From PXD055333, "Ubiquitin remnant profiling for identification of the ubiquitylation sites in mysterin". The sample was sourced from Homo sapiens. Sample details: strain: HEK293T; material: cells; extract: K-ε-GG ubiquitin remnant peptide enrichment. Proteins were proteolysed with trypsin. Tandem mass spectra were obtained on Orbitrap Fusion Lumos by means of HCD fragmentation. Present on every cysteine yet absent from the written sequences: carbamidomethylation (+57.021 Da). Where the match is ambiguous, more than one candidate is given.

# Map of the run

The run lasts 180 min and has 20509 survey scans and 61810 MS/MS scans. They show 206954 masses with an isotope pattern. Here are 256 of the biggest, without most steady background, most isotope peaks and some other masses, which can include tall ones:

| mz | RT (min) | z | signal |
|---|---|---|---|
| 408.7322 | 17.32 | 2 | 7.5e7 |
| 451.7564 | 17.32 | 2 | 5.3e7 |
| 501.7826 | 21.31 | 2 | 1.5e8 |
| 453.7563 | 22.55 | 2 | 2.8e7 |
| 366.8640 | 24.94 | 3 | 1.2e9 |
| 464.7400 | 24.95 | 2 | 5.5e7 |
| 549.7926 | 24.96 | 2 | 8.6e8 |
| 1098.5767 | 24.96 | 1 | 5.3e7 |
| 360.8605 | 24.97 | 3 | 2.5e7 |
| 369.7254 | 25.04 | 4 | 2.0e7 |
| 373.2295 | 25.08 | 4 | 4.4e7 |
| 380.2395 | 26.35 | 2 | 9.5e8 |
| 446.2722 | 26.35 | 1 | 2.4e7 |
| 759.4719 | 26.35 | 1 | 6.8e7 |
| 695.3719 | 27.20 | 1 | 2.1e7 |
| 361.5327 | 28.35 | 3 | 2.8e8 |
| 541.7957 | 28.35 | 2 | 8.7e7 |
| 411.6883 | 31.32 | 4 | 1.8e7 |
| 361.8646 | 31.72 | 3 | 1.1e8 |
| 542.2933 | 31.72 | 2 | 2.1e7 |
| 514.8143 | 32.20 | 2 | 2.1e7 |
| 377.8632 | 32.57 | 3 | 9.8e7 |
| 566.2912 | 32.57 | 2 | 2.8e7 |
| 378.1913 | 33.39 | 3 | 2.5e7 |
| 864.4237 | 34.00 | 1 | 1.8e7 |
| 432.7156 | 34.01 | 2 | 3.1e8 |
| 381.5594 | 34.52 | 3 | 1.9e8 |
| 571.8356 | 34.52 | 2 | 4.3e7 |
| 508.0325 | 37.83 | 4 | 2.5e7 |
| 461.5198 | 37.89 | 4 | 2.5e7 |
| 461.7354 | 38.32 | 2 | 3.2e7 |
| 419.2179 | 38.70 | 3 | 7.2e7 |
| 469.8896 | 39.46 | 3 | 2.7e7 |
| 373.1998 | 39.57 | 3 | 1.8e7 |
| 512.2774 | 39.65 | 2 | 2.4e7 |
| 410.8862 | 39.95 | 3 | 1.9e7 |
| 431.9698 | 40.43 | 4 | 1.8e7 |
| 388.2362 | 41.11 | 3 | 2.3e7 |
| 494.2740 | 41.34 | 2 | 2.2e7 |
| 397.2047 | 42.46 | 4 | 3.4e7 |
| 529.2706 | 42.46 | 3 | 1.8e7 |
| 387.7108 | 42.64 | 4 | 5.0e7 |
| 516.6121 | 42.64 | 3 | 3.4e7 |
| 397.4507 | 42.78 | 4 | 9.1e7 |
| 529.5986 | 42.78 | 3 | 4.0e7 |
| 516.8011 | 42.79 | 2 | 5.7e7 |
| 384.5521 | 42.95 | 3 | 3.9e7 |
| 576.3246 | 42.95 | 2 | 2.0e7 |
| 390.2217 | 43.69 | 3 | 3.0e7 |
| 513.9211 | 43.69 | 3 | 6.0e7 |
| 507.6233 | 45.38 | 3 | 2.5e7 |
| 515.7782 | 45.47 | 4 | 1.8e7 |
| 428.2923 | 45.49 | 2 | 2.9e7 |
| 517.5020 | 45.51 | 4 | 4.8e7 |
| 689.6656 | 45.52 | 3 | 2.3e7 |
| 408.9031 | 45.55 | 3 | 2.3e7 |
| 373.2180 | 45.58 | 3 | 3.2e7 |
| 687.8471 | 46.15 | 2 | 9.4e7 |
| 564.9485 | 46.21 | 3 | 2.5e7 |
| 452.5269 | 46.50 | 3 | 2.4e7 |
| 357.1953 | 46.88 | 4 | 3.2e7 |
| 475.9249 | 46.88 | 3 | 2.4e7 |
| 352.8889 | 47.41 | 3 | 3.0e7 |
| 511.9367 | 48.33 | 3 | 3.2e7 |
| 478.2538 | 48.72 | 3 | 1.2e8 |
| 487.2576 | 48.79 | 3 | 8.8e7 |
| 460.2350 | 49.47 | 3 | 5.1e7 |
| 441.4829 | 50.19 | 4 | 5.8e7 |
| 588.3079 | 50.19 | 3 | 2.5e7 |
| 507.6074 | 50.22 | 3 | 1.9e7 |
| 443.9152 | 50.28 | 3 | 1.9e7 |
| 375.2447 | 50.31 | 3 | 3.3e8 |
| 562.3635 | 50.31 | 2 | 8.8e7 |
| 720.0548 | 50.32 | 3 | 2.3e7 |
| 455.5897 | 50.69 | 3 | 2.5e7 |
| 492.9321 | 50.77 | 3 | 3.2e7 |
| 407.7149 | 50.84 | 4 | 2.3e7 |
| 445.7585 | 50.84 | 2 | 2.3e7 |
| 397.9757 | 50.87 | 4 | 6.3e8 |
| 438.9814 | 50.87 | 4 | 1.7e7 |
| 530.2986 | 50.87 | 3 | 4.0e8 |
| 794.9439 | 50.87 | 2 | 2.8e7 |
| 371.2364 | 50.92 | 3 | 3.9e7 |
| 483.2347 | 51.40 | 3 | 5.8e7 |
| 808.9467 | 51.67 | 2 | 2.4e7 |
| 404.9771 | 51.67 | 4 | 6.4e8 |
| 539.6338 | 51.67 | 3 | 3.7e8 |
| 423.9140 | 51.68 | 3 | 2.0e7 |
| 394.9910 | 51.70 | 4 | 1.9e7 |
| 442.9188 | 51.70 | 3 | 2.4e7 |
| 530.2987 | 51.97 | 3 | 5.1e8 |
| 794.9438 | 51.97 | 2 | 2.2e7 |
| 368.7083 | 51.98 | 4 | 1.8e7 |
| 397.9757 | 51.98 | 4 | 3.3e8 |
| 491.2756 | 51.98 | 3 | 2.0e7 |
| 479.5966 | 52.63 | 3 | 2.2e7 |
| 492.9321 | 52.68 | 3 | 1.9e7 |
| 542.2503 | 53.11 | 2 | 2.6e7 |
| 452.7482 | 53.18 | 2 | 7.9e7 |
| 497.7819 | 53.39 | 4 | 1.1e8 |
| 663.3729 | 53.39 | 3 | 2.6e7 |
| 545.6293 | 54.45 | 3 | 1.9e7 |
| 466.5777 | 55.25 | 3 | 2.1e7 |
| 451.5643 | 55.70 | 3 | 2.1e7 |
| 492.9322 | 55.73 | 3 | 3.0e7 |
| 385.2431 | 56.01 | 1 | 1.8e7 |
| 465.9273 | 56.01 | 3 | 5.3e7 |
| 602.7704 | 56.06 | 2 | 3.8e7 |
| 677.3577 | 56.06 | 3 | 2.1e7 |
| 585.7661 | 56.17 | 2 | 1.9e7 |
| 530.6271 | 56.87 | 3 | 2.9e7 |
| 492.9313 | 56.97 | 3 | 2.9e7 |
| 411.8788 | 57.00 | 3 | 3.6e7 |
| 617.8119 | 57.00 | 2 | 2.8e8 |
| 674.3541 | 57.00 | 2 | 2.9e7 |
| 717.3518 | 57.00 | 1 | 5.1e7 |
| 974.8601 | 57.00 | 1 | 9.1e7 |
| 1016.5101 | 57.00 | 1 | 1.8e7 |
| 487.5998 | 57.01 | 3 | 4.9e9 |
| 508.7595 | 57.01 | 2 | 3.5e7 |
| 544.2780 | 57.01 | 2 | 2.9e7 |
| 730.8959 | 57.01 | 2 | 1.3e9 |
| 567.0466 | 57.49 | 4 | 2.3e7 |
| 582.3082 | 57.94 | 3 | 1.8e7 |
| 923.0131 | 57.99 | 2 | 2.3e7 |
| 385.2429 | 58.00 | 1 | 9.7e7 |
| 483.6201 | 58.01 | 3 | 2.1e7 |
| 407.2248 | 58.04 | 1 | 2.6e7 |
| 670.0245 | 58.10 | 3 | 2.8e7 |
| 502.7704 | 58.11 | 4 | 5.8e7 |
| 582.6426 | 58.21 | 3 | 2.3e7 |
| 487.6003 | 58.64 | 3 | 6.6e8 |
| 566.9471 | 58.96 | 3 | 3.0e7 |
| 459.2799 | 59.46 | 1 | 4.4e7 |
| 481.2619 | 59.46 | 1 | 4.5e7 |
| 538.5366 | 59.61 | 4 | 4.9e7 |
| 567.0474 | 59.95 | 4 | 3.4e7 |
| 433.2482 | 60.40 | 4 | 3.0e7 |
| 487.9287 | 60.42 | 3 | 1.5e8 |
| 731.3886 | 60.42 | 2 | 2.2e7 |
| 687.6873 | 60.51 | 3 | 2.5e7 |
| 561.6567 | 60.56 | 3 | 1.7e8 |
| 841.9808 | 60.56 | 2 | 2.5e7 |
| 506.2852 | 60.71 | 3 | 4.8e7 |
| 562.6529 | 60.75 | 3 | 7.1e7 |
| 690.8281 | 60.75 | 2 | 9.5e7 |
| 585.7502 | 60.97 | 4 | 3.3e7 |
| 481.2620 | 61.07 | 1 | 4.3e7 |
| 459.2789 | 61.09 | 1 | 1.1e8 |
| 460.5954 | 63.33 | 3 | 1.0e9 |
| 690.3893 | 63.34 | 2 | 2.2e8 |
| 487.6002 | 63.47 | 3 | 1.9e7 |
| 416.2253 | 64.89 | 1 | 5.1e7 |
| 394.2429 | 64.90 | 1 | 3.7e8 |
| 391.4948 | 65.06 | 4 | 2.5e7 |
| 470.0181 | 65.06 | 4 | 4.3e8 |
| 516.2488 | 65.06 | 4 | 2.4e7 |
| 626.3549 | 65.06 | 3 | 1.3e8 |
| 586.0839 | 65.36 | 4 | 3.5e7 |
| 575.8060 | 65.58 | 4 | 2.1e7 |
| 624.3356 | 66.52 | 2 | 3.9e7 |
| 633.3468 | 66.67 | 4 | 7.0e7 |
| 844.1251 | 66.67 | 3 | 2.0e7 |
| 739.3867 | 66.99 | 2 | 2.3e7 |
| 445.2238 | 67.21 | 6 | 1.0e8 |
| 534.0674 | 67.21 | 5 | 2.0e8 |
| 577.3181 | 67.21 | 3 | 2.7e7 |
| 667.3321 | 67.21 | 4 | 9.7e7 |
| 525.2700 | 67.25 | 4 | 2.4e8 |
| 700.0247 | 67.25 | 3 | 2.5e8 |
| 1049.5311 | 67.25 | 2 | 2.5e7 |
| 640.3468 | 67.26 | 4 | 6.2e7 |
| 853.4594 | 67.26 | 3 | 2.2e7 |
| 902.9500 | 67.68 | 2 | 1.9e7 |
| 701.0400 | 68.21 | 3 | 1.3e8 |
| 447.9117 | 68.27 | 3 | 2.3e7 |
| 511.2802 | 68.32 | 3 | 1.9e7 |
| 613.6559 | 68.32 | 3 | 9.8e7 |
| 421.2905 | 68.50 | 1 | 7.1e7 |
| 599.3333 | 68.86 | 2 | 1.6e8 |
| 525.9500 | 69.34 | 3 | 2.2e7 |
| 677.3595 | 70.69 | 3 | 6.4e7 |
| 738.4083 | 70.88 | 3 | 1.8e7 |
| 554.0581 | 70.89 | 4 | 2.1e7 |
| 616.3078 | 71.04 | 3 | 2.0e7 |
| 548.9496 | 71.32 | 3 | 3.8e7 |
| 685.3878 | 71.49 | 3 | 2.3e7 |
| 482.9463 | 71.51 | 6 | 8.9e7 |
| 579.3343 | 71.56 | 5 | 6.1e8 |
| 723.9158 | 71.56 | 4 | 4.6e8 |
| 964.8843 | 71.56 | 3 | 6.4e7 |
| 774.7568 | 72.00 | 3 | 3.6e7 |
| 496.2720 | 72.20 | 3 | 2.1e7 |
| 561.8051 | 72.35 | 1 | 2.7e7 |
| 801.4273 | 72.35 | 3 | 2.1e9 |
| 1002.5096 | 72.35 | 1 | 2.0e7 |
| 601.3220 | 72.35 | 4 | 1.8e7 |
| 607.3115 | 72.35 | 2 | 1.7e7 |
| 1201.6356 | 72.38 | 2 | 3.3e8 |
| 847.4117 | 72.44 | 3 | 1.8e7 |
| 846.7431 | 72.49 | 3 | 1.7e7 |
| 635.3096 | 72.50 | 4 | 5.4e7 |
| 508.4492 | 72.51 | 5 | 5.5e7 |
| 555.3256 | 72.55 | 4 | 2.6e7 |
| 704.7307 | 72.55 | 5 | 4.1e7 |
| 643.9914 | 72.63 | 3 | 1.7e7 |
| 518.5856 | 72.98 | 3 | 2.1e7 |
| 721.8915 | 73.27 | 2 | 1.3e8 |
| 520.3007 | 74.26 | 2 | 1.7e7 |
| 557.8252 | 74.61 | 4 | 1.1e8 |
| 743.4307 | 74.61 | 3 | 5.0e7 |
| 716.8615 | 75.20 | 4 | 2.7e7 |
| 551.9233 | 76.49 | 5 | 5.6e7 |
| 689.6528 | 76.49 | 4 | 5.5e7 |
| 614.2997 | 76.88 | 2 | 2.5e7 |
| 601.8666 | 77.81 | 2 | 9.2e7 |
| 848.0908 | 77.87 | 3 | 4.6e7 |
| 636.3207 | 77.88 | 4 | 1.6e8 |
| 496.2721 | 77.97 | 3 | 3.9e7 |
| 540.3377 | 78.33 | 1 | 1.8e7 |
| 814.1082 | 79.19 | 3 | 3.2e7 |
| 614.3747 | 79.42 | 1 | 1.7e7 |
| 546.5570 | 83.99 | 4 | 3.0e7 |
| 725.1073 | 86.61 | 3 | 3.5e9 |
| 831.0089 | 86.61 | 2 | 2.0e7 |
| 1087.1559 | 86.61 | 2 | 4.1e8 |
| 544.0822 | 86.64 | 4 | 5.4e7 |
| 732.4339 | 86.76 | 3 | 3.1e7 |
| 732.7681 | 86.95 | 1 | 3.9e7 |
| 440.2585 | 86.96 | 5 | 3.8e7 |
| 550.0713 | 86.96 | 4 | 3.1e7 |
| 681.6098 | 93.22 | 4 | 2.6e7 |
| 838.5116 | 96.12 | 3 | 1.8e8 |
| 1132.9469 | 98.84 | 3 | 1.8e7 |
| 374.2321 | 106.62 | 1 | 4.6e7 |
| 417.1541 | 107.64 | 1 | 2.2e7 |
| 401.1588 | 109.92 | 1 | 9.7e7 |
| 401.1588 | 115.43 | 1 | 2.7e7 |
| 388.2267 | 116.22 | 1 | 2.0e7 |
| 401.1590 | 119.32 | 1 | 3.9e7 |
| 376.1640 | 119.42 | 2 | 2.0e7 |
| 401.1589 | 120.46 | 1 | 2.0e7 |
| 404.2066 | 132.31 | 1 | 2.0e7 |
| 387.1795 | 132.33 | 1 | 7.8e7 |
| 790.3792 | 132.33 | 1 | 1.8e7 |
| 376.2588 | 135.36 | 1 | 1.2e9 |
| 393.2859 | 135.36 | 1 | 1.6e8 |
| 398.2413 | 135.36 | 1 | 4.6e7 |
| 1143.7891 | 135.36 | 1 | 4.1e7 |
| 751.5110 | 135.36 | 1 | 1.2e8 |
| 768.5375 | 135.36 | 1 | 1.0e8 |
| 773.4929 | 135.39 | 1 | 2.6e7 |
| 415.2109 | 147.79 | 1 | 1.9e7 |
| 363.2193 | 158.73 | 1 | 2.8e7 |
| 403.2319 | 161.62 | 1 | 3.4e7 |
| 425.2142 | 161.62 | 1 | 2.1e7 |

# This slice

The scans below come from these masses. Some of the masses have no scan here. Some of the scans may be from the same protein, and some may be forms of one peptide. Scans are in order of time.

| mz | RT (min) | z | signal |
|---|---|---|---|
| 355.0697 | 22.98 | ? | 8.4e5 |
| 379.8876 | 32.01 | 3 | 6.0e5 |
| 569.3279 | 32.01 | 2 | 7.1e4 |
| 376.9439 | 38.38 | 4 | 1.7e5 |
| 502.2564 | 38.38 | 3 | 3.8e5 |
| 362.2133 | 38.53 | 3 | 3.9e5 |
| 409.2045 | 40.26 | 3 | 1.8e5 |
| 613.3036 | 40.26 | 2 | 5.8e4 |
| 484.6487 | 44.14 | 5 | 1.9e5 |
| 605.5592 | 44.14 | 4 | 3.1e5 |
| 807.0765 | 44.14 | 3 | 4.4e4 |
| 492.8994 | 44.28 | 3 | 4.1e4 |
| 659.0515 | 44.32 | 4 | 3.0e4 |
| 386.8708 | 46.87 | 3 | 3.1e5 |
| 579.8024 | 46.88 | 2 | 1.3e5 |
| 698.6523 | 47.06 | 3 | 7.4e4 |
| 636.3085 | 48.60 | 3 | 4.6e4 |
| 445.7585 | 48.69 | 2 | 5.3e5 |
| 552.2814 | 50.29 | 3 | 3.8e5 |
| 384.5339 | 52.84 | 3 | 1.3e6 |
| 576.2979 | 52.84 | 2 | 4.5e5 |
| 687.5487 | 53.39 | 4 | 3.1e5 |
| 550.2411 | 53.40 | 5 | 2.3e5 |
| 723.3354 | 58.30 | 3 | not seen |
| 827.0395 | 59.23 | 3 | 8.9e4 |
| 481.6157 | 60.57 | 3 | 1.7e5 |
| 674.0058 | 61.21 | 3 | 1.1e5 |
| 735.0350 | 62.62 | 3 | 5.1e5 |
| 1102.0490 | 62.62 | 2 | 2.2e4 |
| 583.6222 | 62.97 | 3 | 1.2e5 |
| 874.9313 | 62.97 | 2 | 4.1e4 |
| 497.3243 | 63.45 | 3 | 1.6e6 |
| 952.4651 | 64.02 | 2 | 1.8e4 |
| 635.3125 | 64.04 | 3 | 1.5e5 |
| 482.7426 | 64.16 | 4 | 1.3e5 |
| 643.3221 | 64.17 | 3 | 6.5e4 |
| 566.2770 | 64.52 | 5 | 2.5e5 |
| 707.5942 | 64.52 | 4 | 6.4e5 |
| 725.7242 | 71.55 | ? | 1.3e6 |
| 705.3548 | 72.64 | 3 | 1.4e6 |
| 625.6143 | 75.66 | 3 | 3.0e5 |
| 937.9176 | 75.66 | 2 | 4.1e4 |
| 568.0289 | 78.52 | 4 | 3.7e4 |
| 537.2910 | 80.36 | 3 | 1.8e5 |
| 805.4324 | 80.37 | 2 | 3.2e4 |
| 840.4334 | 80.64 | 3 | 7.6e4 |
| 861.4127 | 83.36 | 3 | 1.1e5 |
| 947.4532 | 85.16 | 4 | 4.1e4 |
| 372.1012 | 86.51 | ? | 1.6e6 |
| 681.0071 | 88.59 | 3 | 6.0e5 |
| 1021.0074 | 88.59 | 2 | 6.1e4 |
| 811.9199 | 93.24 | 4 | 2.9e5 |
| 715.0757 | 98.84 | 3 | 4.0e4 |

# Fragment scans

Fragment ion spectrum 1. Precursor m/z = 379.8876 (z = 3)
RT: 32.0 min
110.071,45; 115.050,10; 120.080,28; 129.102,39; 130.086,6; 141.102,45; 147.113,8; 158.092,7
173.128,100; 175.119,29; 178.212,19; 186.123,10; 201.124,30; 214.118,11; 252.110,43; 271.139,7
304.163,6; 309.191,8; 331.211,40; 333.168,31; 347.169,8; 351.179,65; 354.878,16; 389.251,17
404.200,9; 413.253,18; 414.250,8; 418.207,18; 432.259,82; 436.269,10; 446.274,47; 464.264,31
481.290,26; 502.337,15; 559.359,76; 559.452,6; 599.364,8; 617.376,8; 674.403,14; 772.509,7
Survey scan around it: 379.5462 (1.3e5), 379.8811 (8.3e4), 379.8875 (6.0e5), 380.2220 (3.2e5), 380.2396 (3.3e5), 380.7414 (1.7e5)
Best match: HNVIK[+114.0429]TGVR [secure, 99%]
Assigned peaks:
- 110.07: Imm-H
- 158.09: y1-NH3
- 175.12: y1
- 252.11: b2
- 331.21: y3
- 333.17: b3-H2O
- 351.18: b3
- 414.25: y4-H2O
- 432.26: y4
- 436.27: a4
- 464.26: b4
- 674.40: y5

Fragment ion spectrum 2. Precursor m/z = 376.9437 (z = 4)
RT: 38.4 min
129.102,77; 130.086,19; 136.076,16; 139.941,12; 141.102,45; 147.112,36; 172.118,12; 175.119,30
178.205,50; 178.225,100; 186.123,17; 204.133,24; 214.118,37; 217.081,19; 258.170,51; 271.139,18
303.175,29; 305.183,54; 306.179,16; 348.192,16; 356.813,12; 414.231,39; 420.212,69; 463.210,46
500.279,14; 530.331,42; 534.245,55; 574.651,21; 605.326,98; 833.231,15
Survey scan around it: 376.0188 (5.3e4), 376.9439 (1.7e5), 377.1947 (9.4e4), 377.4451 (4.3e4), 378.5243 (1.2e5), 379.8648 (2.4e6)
Best match: KGLDVK[+114.0429]SEACQR [secure, 98%]
Assigned peaks:
- 141.10: b3-H2O^2
- 175.12: y1
- 186.12: b2
- 303.18: y2
- 348.19: b9^3
- 414.23: b4
- 463.21: y3
- 534.25: y4

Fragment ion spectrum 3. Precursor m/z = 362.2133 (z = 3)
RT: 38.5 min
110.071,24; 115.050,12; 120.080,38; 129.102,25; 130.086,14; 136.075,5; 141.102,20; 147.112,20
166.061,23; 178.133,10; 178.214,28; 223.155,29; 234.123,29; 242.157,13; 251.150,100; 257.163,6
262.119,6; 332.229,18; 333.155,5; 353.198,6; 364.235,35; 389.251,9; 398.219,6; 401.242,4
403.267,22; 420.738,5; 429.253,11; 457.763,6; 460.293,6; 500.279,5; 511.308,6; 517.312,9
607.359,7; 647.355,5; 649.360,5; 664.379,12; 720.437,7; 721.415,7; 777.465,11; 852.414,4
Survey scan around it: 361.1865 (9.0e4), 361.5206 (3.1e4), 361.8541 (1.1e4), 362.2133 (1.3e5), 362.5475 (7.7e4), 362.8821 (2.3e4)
Best match: LHIFNAK[+114.0429]K [secure, 99%]
Assigned peaks:
- 110.07: Imm-H
- 120.08: Imm-F
- 129.10: y1-H2O
- 130.09: y1-NH3
- 147.11: y1
- 223.16: a2
- 234.12: FN-CO internal
- 251.15: b2
- 262.12: FN internal
- 333.16: FNA internal
- 364.24: b3
- 389.25: y2
- 398.22: HIF internal
- 460.29: y3
- 511.31: b4

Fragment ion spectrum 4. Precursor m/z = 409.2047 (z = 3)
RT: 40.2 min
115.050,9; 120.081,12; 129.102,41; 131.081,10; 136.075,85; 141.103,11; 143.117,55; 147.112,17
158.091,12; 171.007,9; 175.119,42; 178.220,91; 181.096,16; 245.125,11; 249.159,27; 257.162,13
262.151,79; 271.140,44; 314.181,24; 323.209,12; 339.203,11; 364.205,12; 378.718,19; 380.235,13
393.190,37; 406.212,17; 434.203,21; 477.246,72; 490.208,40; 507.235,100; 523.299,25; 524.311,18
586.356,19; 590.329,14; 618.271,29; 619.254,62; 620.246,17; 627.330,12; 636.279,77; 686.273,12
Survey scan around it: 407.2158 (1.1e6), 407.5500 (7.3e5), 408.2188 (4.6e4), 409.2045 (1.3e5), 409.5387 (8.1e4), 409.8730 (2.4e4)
Best match: AK[+114.0429]YIENMSR [secure, 99%]
Assigned peaks:
- 136.08: Imm-Y
- 158.09: y1-NH3
- 175.12: y1
- 245.13: y2-NH3
- 262.15: y2
- 314.18: b2
- 393.19: y3
- 406.21: K[+114.0429]Y internal
- 477.25: b3
- 490.21: y4-NH3
- 507.24: y4
- 590.33: b4
- 618.27: y5-H2O
- 619.25: y5-NH3
- 636.28: y5

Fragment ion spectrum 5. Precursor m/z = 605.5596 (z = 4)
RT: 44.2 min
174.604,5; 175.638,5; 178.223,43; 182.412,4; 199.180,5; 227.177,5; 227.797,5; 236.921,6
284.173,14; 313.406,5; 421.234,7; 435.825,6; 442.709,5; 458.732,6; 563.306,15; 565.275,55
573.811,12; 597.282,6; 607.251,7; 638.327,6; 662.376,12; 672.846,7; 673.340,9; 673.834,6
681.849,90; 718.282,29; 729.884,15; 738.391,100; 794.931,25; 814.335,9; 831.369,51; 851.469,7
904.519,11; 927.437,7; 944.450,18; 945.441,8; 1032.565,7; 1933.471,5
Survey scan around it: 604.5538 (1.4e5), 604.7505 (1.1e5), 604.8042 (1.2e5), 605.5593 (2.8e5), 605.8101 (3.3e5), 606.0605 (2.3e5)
Best match: DKECGQLLISENQK[+114.0429]VAAHHK [secure, 99%]
Assigned peaks:
- 199.18: LL-CO internal
- 227.18: LL internal
- 284.17: y2
- 421.23: y3
- 563.31: y5
- 573.81: y9^2
- 638.33: y10^2
- 662.38: y6
- 672.85: y11-H2O^2
- 673.34: y11-NH3^2
- 681.85: y11^2
- 718.28: b6
- 729.88: y12-NH3^2
- 738.39: y12^2
- 794.93: y13^2
- 814.34: b7-NH3
- 831.37: b7
- 851.47: y14^2
- 904.52: y7
- 927.44: b8-NH3
- 944.45: b8
- 1032.57: y8

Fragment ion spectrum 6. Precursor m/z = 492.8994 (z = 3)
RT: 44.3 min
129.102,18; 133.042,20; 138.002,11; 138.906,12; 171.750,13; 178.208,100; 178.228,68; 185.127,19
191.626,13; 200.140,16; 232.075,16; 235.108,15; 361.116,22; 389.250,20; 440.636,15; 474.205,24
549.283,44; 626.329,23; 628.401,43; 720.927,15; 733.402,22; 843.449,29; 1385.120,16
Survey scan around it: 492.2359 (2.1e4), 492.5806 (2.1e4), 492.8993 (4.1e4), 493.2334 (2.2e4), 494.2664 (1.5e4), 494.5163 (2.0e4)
Best match: ACELCPEEVK[+114.0429]K [secure, 98%]
Assigned peaks:
- 129.10: y1-H2O
- 133.04: Imm-C(cam)
- 232.08: b2
- 361.12: b3
- 389.25: y2
- 474.21: b4
- 843.45: y6

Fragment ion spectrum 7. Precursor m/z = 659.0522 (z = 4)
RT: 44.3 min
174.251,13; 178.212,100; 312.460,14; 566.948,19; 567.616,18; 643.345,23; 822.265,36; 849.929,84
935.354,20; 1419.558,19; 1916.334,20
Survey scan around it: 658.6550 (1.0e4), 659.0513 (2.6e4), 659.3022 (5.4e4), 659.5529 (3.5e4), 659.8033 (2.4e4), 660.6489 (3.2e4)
Best match: HSYCCGGLPTESPHSSVK[+114.0429]ASTTR [uncertain, 60%]; alternatively another sequence or form [uncertain, 40%]
Assigned peaks:
- 566.95: y15^3
- 822.27: b7
- 849.93: y15^2
- 935.35: b8

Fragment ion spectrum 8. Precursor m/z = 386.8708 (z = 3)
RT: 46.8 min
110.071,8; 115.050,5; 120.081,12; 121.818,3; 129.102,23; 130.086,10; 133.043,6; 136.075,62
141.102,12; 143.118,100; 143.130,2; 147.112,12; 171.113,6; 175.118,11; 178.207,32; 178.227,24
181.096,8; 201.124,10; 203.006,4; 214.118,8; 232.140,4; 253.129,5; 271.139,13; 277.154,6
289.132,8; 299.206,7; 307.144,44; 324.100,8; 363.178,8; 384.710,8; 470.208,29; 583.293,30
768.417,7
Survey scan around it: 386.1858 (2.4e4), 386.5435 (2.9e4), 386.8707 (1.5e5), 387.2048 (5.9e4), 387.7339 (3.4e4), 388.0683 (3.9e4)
Best match: GIYK[+114.0429]LYCK [secure, 99%]
Assigned peaks:
- 129.10: y1-H2O
- 130.09: y1-NH3
- 133.04: Imm-C(cam)
- 136.08: Imm-Y
- 143.12: a2
- 147.11: y1
- 171.11: b2
- 277.15: IY internal
- 289.13: y2-H2O
- 307.14: y2
- 324.10: YC internal
- 470.21: y3
- 583.29: y4

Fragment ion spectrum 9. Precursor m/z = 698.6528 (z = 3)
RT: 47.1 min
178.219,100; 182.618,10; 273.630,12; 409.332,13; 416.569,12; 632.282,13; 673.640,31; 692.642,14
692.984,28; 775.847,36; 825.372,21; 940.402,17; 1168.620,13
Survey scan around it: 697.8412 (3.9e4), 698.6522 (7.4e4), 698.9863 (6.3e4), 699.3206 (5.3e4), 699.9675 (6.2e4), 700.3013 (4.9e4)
Best match: EATK[+114.0429]GFYDKDSSGWSSSK [uncertain, 45%]; alternatively EATKGFYDK[+114.0429]DSSGWSSSK [outside chance, 15%]; alternatively another sequence or form [uncertain, 40%]
Assigned peaks (best match):
- 692.64: prec-H2O^3
- 692.98: prec-NH3^3
- 775.85: y14^2
- 825.37: y8
- 940.40: y9

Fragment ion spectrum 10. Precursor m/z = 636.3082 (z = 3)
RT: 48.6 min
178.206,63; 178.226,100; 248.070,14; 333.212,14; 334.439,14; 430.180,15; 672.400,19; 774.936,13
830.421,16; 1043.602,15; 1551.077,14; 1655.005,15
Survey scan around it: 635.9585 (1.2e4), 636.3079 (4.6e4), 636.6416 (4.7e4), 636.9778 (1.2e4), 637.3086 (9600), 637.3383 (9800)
Best match: SCFQQNNNK[+114.0429]PEISVK [uncertain, 60%]; alternatively another sequence or form [uncertain, 40%]
Assigned peaks:
- 248.07: b2
- 333.21: y3
- 672.40: y6
- 830.42: y13^2

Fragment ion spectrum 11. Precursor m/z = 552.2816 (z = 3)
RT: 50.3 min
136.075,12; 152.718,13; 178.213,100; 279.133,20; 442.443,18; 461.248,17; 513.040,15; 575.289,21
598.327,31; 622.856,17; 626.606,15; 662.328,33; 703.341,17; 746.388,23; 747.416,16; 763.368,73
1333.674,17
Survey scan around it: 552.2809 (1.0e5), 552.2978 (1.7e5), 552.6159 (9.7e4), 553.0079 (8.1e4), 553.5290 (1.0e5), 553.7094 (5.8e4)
Best match: K[+114.0429]AVQGFFTSNNATR [probable, 90%]
Assigned peaks:
- 461.25: y4
- 575.29: y5
- 598.33: b5
- 662.33: y6
- 763.37: y7

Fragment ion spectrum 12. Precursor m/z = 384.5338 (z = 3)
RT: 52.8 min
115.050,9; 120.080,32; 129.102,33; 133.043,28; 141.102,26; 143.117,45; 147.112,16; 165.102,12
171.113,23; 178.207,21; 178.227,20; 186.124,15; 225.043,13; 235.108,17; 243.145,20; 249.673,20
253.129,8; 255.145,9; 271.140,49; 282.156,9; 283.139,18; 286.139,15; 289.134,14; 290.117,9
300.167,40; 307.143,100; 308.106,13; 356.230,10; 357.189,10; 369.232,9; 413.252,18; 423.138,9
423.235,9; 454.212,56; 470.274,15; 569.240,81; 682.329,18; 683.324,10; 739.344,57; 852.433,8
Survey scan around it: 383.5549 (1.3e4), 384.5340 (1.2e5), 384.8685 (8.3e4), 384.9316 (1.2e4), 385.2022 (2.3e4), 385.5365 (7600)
Best match: GK[+114.0429]IGLDFCK [secure, 99%]
Assigned peaks:
- 120.08: Imm-F
- 129.10: y1-H2O
- 133.04: Imm-C(cam)
- 143.12: IG-CO internal
- 147.11: y1
- 171.11: IG internal
- 282.16: b2-H2O
- 283.14: b2-NH3
- 286.14: GLD internal
- 289.13: y2-H2O
- 290.12: y2-NH3
- 300.17: b2
- 307.14: y2
- 308.11: FC internal
- 356.23: K[+114.0429]I internal
- 413.25: b3
- 423.14: DFC internal
- 423.24: b7^2
- 454.21: y3
- 470.27: b4
- 569.24: y4
- 682.33: y5
- 739.34: y6
- 852.43: y7

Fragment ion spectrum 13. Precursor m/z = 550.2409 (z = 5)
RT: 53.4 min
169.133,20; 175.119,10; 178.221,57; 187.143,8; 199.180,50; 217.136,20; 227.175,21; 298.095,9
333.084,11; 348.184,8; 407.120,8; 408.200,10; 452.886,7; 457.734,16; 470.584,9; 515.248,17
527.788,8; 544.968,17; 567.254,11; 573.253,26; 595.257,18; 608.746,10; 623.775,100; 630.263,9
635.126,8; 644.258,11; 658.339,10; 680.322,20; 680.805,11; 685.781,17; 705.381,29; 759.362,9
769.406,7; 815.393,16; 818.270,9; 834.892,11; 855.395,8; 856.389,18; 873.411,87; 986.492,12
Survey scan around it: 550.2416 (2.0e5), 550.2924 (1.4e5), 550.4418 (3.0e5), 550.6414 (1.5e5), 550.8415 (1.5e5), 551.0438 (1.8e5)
Best match: LMCSLCHCPGATIGCDVK[+114.0429]TCHR [probable, 90%]
Assigned peaks:
- 175.12: y1
- 217.14: a2
- 333.08: GCD internal
- 408.20: y5^2
- 457.73: y6^2
- 515.25: y7^2
- 573.25: y4
- 595.26: y8^2
- 608.75: b10^2
- 623.78: y9^2
- 644.26: b11^2
- 680.32: y10^2
- 685.78: b12-H2O^2
- 815.39: y5
- 834.89: y14-NH3^2

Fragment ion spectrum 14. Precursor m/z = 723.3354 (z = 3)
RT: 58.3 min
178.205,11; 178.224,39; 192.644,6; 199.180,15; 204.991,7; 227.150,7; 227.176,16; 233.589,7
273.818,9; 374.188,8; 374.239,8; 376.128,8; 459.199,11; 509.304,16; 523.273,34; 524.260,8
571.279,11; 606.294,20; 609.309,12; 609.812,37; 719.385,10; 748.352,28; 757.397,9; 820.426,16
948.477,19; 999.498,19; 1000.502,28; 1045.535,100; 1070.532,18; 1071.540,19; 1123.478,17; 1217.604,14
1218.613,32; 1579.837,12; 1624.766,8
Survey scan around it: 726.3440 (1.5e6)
Best match: MK[+114.0429]CTLCSQPGATIGCEIK [probable, 90%]
Assigned peaks:
- 374.19: b2
- 376.13: CSQ internal
- 523.27: y10^2
- 606.29: y5
- 719.39: y6
- 748.35: b5
- 820.43: y7
- 948.48: y9
- 1045.54: y10
- 1123.48: b8

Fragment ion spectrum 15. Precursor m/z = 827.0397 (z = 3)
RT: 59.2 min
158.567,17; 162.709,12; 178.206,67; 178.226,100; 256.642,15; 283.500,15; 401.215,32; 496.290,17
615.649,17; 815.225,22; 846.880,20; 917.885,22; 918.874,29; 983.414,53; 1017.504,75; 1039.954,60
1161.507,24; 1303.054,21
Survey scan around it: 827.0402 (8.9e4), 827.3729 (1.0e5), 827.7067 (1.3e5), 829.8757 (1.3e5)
Best match: GTK[+114.0429]LMCSLCHCPGATIGCDVK [uncertain, 60%]; alternatively another sequence or form [uncertain, 40%]
Assigned peaks:
- 401.22: b3
- 496.29: b4-H2O
- 917.89: y16^2
- 983.41: y17^2
- 1017.50: y10
- 1039.95: y18^2

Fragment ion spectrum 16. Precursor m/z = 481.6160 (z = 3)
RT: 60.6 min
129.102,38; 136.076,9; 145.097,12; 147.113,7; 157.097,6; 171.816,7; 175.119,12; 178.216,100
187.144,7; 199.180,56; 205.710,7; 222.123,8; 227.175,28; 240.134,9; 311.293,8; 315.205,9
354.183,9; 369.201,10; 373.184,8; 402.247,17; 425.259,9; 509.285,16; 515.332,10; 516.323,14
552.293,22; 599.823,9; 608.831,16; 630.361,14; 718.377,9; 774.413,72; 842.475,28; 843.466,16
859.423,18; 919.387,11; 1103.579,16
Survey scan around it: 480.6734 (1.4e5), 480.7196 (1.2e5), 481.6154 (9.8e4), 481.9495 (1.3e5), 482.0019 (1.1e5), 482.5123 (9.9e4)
Best match: LLLSK[+114.0429]GSDINIR [secure, 99%]
Assigned peaks:
- 175.12: y1
- 199.18: a2
- 227.18: b2
- 402.25: y3
- 515.33: y4
- 552.29: y9^2
- 599.82: y10-H2O^2
- 608.83: y10^2
- 630.36: y5
- 774.41: y7
- 1103.58: y9

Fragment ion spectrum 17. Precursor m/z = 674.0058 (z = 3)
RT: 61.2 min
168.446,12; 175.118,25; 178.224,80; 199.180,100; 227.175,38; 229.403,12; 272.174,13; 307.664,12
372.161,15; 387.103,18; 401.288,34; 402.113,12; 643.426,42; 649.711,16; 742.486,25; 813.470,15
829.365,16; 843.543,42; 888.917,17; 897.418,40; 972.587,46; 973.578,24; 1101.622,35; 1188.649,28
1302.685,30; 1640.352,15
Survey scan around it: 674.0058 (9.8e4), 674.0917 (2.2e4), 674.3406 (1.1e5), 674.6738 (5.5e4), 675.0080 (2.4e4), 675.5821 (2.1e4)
Best match: IIEDCSNSEETVK[+114.0429]LLR [secure, 99%]
Assigned peaks:
- 175.12: y1
- 199.18: a2
- 227.18: b2
- 401.29: y3
- 643.43: y4
- 742.49: y5
- 843.54: y6
- 888.92: y14-NH3^2
- 897.42: y14^2
- 972.59: y7
- 1101.62: y8
- 1188.65: y9
- 1302.69: y10

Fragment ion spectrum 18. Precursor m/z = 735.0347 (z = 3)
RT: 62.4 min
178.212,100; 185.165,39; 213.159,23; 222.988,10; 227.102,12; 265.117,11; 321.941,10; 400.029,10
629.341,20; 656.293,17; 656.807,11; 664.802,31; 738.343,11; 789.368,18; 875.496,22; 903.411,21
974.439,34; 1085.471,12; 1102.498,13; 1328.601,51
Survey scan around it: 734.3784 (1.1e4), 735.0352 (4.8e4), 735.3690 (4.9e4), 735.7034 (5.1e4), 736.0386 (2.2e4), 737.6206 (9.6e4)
Best match: LVSK[+114.0429]SVFPEQANNNEWAR [probable, 90%]
Assigned peaks:
- 185.17: a2
- 213.16: b2
- 227.10: PE internal
- 656.29: y11-NH3^2
- 664.80: y11^2
- 738.34: y12^2
- 789.37: y6
- 875.50: b7
- 903.41: y7
- 974.44: y8
- 1085.47: y9-NH3
- 1102.50: y9
- 1328.60: y11

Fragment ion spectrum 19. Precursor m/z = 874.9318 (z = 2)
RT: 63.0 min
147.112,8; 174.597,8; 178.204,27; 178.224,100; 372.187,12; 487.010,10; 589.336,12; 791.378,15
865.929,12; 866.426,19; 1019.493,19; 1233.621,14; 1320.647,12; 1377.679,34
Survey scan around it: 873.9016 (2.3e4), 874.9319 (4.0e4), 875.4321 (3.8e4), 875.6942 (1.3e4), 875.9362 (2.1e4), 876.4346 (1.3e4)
Best match: EK[+114.0429]GSTLDLSDLEAEK [probable, 90%]
Assigned peaks:
- 147.11: y1
- 372.19: b2
- 791.38: y7
- 865.93: prec-H2O^2
- 866.43: prec-NH3^2
- 1019.49: y9
- 1233.62: y11
- 1320.65: y12
- 1377.68: y13

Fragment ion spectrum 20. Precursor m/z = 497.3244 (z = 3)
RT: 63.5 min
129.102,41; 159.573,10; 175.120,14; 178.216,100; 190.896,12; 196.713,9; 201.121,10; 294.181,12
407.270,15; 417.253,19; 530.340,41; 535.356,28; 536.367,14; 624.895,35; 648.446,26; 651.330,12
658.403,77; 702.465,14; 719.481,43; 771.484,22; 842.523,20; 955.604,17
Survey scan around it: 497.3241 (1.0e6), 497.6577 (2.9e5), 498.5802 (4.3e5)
Best match: KLPPVLAIQLK[+114.0429]R [secure, 99%]
Assigned peaks:
- 175.12: y1
- 294.18: PPV internal
- 417.25: y2
- 530.34: y3
- 535.36: b5
- 624.90: y10^2
- 648.45: b6
- 658.40: y4
- 702.47: b7-NH3
- 719.48: b7
- 771.48: y5
- 842.52: y6
- 955.60: y7

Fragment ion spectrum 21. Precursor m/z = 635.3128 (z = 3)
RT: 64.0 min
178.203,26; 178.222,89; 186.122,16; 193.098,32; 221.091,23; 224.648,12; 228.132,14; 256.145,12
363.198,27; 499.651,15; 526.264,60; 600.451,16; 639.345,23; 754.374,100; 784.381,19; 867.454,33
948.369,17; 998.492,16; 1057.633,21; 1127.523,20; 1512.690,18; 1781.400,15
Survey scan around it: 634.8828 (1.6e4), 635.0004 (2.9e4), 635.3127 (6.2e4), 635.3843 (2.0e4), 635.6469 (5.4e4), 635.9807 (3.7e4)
Best match: GYVQSK[+114.0429]EMIDIYSTR [secure, 99%]
Assigned peaks:
- 193.10: a2
- 221.09: b2
- 228.13: VQ internal
- 363.20: y3
- 526.26: y4
- 639.35: y5
- 754.37: y6
- 784.38: y12-NH3^2
- 867.45: y7
- 998.49: y8
- 1127.52: y9

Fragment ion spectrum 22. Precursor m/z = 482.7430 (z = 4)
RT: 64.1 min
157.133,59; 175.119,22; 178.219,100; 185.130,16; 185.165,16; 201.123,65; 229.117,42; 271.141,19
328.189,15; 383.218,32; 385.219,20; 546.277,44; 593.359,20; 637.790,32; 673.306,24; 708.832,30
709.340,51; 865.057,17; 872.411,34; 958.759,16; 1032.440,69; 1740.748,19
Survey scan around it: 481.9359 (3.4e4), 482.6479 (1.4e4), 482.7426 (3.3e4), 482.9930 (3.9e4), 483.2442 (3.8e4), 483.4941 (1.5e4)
Best match: ALDLVAAK[+114.0429]CYYYHAR [secure, 99%]
Assigned peaks:
- 157.13: a2
- 175.12: y1
- 185.13: b2
- 201.12: LD-CO internal
- 229.12: LD internal
- 328.19: DLV internal
- 383.22: y3
- 385.22: AAK[+114.0429] internal
- 546.28: y4
- 637.79: y8^2
- 673.31: y9^2
- 708.83: y10^2
- 709.34: y5
- 872.41: y6
- 1032.44: y7

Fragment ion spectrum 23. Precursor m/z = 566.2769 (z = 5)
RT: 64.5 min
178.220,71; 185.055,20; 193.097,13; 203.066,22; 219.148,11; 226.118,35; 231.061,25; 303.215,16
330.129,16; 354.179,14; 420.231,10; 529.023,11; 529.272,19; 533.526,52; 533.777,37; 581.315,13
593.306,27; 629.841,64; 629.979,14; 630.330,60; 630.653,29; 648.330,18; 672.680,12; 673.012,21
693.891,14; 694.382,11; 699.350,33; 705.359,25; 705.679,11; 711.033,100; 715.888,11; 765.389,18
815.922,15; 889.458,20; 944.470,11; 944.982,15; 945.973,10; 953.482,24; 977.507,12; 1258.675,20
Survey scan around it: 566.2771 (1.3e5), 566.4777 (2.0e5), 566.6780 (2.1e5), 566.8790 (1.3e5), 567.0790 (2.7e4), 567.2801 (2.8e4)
Best match: DDVFGYPQQFEDKPALSK[+114.0429]TEDRK [secure, 99%]
Assigned peaks:
- 203.07: a2
- 226.12: PQ internal
- 231.06: b2
- 303.22: y2
- 330.13: b3
- 354.18: PQQ internal
- 420.23: y10^3
- 529.27: y4-H2O
- 581.32: y9^2
- 593.31: y14^3
- 629.84: y10^2
- 630.33: y5-H2O
- 648.33: y5
- 693.89: y11^2
- 711.03: y17^3
- 765.39: y18^3
- 815.92: y13^2
- 889.46: y14^2
- 944.47: y15-H2O^2
- 944.98: y15-NH3^2
- 953.48: y15^2
- 977.51: y7
- 1258.68: y10

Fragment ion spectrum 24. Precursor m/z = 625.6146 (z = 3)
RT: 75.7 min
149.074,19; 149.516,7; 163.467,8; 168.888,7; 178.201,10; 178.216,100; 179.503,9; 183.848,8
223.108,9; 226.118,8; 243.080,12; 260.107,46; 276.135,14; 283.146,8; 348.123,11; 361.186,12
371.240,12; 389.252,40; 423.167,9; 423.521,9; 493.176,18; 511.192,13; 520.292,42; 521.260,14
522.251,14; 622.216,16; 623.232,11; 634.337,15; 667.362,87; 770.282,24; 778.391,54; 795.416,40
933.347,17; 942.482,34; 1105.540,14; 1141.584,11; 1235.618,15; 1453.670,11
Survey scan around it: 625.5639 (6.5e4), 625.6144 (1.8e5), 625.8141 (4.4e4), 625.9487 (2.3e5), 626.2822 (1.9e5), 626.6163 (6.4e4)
Best match: MQYSMEYFQFMK[+114.0429]K [probable, 95%]
Assigned peaks:
- 243.08: b2-NH3
- 260.11: b2
- 276.14: FQ internal
- 348.12: SME internal
- 371.24: y2-H2O
- 389.25: y2
- 423.17: b3
- 493.18: b4-NH3
- 520.29: y3
- 623.23: b5-H2O
- 667.36: y4
- 770.28: b6
- 778.39: y5-NH3
- 795.42: y5
- 933.35: b7
- 942.48: y6
- 1105.54: y7

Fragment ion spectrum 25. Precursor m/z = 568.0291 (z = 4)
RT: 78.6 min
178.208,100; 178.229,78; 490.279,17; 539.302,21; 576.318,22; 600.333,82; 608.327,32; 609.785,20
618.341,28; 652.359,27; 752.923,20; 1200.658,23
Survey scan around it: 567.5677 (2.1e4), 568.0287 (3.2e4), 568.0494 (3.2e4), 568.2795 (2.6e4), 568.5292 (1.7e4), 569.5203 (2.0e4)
Best match: HTM[+15.9949]MFSATFPK[+114.0429]EIQMLAR [outside chance, 30%]; alternatively HTMM[+15.9949]FSATFPK[+114.0429]EIQMLAR [outside chance, 30%]; alternatively another sequence or form [uncertain, 40%]
Assigned peaks (best match):
- 490.28: y4
- 600.33: y9^2
- 618.34: y5

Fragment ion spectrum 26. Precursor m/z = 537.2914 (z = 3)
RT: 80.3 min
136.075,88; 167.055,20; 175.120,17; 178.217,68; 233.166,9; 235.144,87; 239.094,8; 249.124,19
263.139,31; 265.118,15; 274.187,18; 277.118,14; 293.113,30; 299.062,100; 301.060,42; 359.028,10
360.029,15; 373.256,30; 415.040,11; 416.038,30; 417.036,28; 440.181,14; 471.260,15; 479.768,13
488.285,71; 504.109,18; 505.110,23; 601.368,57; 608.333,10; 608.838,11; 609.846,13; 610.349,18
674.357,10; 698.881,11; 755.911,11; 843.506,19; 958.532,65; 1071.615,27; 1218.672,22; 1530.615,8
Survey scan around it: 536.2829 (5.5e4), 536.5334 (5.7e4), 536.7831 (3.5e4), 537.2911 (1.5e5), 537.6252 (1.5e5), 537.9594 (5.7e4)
Best match: VYEFLDK[+114.0429]LDVVR [secure, 99%]
Assigned peaks:
- 136.08: Imm-Y
- 175.12: y1
- 235.14: a2
- 249.12: EF-CO internal
- 263.14: b2
- 265.12: YE-CO internal
- 274.19: y2
- 277.12: EF internal
- 293.11: YE internal
- 373.26: y3
- 440.18: YEF internal
- 471.26: y4-NH3
- 479.77: y7^2
- 488.29: y4
- 601.37: y5
- 609.85: y9^2
- 610.35: y9^2 M+1
- 674.36: y10^2
- 755.91: y11^2
- 843.51: y6
- 958.53: y7
- 1071.62: y8
- 1218.67: y9

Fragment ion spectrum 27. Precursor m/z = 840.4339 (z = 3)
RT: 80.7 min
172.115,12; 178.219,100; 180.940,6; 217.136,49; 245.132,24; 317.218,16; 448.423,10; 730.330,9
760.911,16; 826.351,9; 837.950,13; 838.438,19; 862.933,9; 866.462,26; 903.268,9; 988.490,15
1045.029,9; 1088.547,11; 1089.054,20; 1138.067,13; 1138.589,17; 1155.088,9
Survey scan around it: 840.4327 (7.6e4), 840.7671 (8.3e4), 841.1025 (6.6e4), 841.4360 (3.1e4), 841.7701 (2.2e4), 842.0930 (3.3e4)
Best match: MLVSLDEGPGPPIK[+114.0429]YQYAELGK [favoured, 80%]; alternatively MLVSLDEGPGPPIKYQYAELGK[+114.0429] [outside chance, 10%]
Assigned peaks (best match):
- 217.14: a2
- 245.13: b2
- 317.22: y3
- 760.91: y12^2
- 837.95: y14^2
- 866.46: y15^2
- 988.49: y17^2
- 1045.03: y18^2
- 1088.55: y19^2
- 1089.05: y19^2 M+1
- 1138.07: y20^2

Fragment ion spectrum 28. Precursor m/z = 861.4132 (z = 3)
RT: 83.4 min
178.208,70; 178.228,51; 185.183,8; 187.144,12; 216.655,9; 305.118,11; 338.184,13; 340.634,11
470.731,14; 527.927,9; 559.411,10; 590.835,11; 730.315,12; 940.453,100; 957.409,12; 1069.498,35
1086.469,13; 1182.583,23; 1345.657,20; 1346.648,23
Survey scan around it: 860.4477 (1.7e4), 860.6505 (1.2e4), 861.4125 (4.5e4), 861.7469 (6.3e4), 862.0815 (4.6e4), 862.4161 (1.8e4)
Best match: LTGTAIDCYK[+114.0429]YLEPLYNDYR [probable, 90%]
Assigned peaks:
- 187.14: a2
- 338.18: y2
- 470.73: y7^2
- 730.32: y5
- 940.45: y7
- 1069.50: y8
- 1182.58: y9
- 1345.66: y10

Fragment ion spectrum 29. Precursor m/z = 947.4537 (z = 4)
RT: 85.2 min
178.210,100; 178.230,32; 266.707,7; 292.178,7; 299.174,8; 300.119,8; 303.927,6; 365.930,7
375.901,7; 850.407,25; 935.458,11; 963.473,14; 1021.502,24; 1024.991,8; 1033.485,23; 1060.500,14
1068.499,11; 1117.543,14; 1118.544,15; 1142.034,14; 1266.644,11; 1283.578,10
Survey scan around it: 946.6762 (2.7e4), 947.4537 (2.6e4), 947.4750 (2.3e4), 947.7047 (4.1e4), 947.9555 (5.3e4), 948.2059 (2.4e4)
Best match: [+42.0106]-SHVAVENALGLDQQFAGLDLNSSDNQSGGSTASK[+114.0429]GR [uncertain, 60%]; alternatively another sequence or form [uncertain, 40%]
Assigned peaks:
- 850.41: b8
- 1021.50: y10
- 1068.50: y21^2
- 1117.54: y32^3
- 1142.03: y22^2

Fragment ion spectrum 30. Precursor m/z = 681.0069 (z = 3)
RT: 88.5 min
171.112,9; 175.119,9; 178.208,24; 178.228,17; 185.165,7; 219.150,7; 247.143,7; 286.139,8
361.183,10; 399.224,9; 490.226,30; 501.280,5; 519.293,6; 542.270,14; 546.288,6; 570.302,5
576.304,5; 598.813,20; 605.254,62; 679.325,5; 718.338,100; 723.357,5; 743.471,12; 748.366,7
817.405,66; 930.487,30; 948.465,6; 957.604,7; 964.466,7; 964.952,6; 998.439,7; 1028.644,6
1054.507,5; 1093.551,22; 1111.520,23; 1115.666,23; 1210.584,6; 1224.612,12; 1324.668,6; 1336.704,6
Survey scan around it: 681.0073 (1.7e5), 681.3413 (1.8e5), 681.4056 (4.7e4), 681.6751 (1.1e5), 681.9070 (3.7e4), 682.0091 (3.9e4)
Best match: IGLDFCK[+114.0429]YLVLDEADR [secure, 99%]
Assigned peaks:
- 171.11: b2
- 175.12: y1
- 286.14: GLD internal
- 361.18: y3
- 399.22: b4
- 490.23: y4
- 519.29: K[+114.0429]YL internal
- 546.29: b5
- 605.25: y5
- 679.33: CK[+114.0429]YL internal
- 718.34: y6
- 748.37: y11^2
- 817.41: y7
- 930.49: y8
- 948.47: b7
- 964.47: y15^2
- 1093.55: y9
- 1111.52: b8
- 1224.61: b9

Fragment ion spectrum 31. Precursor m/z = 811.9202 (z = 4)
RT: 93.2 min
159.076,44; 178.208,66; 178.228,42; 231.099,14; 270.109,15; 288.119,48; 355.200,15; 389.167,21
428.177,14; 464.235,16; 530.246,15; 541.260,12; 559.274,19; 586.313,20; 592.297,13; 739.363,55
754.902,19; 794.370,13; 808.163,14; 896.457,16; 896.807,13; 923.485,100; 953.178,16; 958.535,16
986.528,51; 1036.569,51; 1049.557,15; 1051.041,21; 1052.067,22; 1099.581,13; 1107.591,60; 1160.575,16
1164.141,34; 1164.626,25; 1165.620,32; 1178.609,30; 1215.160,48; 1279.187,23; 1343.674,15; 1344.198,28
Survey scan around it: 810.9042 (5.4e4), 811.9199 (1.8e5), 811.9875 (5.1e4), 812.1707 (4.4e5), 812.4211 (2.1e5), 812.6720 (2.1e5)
Best match: TGETGIEETILEGHLGVTK[+114.0429]ELLAFQTSEK [secure, 99%]
Assigned peaks:
- 159.08: b2
- 231.10: ET internal
- 270.11: b3-H2O
- 288.12: b3
- 389.17: b4
- 428.18: b5-H2O
- 464.24: y4
- 541.26: b6-H2O
- 559.27: b6
- 592.30: y5
- 739.36: y6
- 754.90: y12^2
- 923.49: y8
- 986.53: y17^2
- 1036.57: y9
- 1051.04: y18^2
- 1107.59: y19^2
- 1164.14: y20^2
- 1165.62: y10
- 1279.19: y22^2

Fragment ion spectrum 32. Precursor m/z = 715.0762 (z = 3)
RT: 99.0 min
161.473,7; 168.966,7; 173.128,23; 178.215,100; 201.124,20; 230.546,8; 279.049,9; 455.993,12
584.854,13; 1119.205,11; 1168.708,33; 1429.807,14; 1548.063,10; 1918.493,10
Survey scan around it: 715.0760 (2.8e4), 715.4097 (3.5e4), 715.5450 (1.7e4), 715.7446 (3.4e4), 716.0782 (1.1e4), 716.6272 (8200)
Best match: SLAETVLNFPLDK[+114.0429]SLLLR [uncertain, 60%]; alternatively another sequence or form [uncertain, 40%]
Assigned peaks:
- 173.13: a2
- 201.12: b2
- 584.85: y9^2
- 1168.71: y9
- 1429.81: y11

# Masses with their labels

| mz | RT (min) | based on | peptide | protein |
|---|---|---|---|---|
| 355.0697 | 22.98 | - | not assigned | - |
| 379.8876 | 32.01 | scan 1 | HNVIK[+114.0429]TGVR | PSMD3 |
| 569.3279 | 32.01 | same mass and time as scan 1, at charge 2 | HNVIK[+114.0429]TGVR | PSMD3 |
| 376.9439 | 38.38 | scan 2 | KGLDVK[+114.0429]SEACQR | USP9X (or a close relative) |
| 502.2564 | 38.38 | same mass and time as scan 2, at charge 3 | KGLDVK[+114.0429]SEACQR | USP9X (or a close relative) |
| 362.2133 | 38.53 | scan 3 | LHIFNAK[+114.0429]K | PHF6 |
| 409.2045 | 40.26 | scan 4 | AK[+114.0429]YIENMSR | PHF6 |
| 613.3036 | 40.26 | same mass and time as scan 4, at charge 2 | AK[+114.0429]YIENMSR | PHF6 |
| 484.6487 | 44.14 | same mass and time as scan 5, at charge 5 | DKECGQLLISENQK[+114.0429]VAAHHK | PHF6 |
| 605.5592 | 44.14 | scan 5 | DKECGQLLISENQK[+114.0429]VAAHHK | PHF6 |
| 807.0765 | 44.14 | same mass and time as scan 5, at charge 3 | DKECGQLLISENQK[+114.0429]VAAHHK | PHF6 |
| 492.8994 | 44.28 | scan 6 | ACELCPEEVK[+114.0429]K | a variant or close relative of USP9X |
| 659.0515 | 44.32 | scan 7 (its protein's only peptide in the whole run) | HSYCCGGLPTESPHSSVK[+114.0429]ASTTR (uncertain) | ADGRL2, if the peptide is right (rests on one peptide) |
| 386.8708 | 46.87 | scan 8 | GIYK[+114.0429]LYCK | PHF6 |
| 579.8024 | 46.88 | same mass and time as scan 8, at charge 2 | GIYK[+114.0429]LYCK | PHF6 |
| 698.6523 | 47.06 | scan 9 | EATK[+114.0429]GFYDKDSSGWSSSK (only a guess) | DDX3X, if the peptide is right |
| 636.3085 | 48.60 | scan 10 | SCFQQNNNK[+114.0429]PEISVK (uncertain) | UTRN, if the peptide is right |
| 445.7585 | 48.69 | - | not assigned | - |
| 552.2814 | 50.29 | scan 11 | K[+114.0429]AVQGFFTSNNATR | PSMD3 |
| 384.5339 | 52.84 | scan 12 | GK[+114.0429]IGLDFCK | DDX3X (or a close relative) |
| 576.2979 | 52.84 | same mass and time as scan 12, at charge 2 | GK[+114.0429]IGLDFCK | DDX3X (or a close relative) |
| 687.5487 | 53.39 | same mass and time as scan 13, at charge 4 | LMCSLCHCPGATIGCDVK[+114.0429]TCHR | PHF6 |
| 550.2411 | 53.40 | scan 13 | LMCSLCHCPGATIGCDVK[+114.0429]TCHR | PHF6 |
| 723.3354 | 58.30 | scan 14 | MK[+114.0429]CTLCSQPGATIGCEIK | PHF6 |
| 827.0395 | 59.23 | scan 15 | GTK[+114.0429]LMCSLCHCPGATIGCDVK (uncertain) | PHF6, if the peptide is right |
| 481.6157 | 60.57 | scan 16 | LLLSK[+114.0429]GSDINIR | EHMT1 |
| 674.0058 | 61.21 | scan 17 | IIEDCSNSEETVK[+114.0429]LLR | USP9X |
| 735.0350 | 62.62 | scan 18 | LVSK[+114.0429]SVFPEQANNNEWAR | PSMD3 |
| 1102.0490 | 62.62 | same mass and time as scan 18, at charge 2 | LVSK[+114.0429]SVFPEQANNNEWAR | PSMD3 |
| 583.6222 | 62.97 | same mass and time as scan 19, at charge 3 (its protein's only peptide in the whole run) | EK[+114.0429]GSTLDLSDLEAEK | SCD (rests on one peptide) |
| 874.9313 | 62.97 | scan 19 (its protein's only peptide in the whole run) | EK[+114.0429]GSTLDLSDLEAEK | SCD (rests on one peptide) |
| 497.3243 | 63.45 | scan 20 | KLPPVLAIQLK[+114.0429]R | USP9X |
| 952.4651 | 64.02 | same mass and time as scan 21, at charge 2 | GYVQSK[+114.0429]EMIDIYSTR | PSMD3 |
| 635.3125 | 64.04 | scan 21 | GYVQSK[+114.0429]EMIDIYSTR | PSMD3 |
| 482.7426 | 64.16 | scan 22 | ALDLVAAK[+114.0429]CYYYHAR | PSMD3 |
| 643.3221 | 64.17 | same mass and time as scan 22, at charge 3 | ALDLVAAK[+114.0429]CYYYHAR | PSMD3 |
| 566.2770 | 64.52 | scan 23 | DDVFGYPQQFEDKPALSK[+114.0429]TEDRK | USP9X |
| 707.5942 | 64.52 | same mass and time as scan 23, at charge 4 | DDVFGYPQQFEDKPALSK[+114.0429]TEDRK | USP9X |
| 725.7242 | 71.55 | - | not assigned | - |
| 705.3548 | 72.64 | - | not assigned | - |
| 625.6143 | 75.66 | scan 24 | MQYSMEYFQFMK[+114.0429]K | USP9X |
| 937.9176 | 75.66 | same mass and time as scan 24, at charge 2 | MQYSMEYFQFMK[+114.0429]K | USP9X |
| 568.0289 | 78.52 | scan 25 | HTM[+15.9949]MFSATFPK[+114.0429]EIQMLAR (only a guess) | DDX3X (or a close relative), if the peptide is right |
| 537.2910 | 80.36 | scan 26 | VYEFLDK[+114.0429]LDVVR | PSMD3 |
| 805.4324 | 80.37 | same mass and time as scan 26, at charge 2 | VYEFLDK[+114.0429]LDVVR | PSMD3 |
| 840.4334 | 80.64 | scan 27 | MLVSLDEGPGPPIK[+114.0429]YQYAELGK (site uncertain) | USP9X (or a close relative) |
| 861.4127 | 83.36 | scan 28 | LTGTAIDCYK[+114.0429]YLEPLYNDYR | PRPF38A |
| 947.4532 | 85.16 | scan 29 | [+42.0106]-SHVAVENALGLDQQFAGLDLNSSDNQSGGSTASK[+114.0429]GR (uncertain) | DDX3X, if the peptide is right |
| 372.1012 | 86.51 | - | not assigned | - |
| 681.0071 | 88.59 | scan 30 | IGLDFCK[+114.0429]YLVLDEADR | DDX3X (or a close relative) |
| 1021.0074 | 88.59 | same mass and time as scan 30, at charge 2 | IGLDFCK[+114.0429]YLVLDEADR | DDX3X (or a close relative) |
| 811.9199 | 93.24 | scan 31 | TGETGIEETILEGHLGVTK[+114.0429]ELLAFQTSEK | USP9X |
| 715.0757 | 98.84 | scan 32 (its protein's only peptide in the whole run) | SLAETVLNFPLDK[+114.0429]SLLLR (uncertain) | EXD2, if the peptide is right (rests on one peptide) |

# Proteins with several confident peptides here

- Scans 1, 11, 18, 21, 22 and 26: 6 peptides of 26S proteasome non-ATPase regulatory subunit 3 (PSMD3, O43242). These scans cover residues 115-128, 202-228, 270-287, 400-408 and 456-470 of its 534 residues.
- Scans 2, 6, 17, 20, 23, 24, 27 and 31: 8 peptides of Ubiquitin carboxyl-terminal hydrolase 9X (USP9X, Q93008) or of its close relatives.
- Scans 3, 4, 5, 8, 13 and 14: 6 peptides of PHD finger protein 6 (PHF6, Q8IWS0). These scans cover residues 25-44, 80-101, 228-235, 278-295 and 311-327 of its 365 residues. Scan 15 may belong here too.
- Scans 12 and 30: 2 peptides of ATP-dependent RNA helicase DDX3X (DDX3X, O00571). These scans cover residues 334-351 of its 662 residues. Each could also come from a close relative. Scans 9, 25 and 29 may belong here too.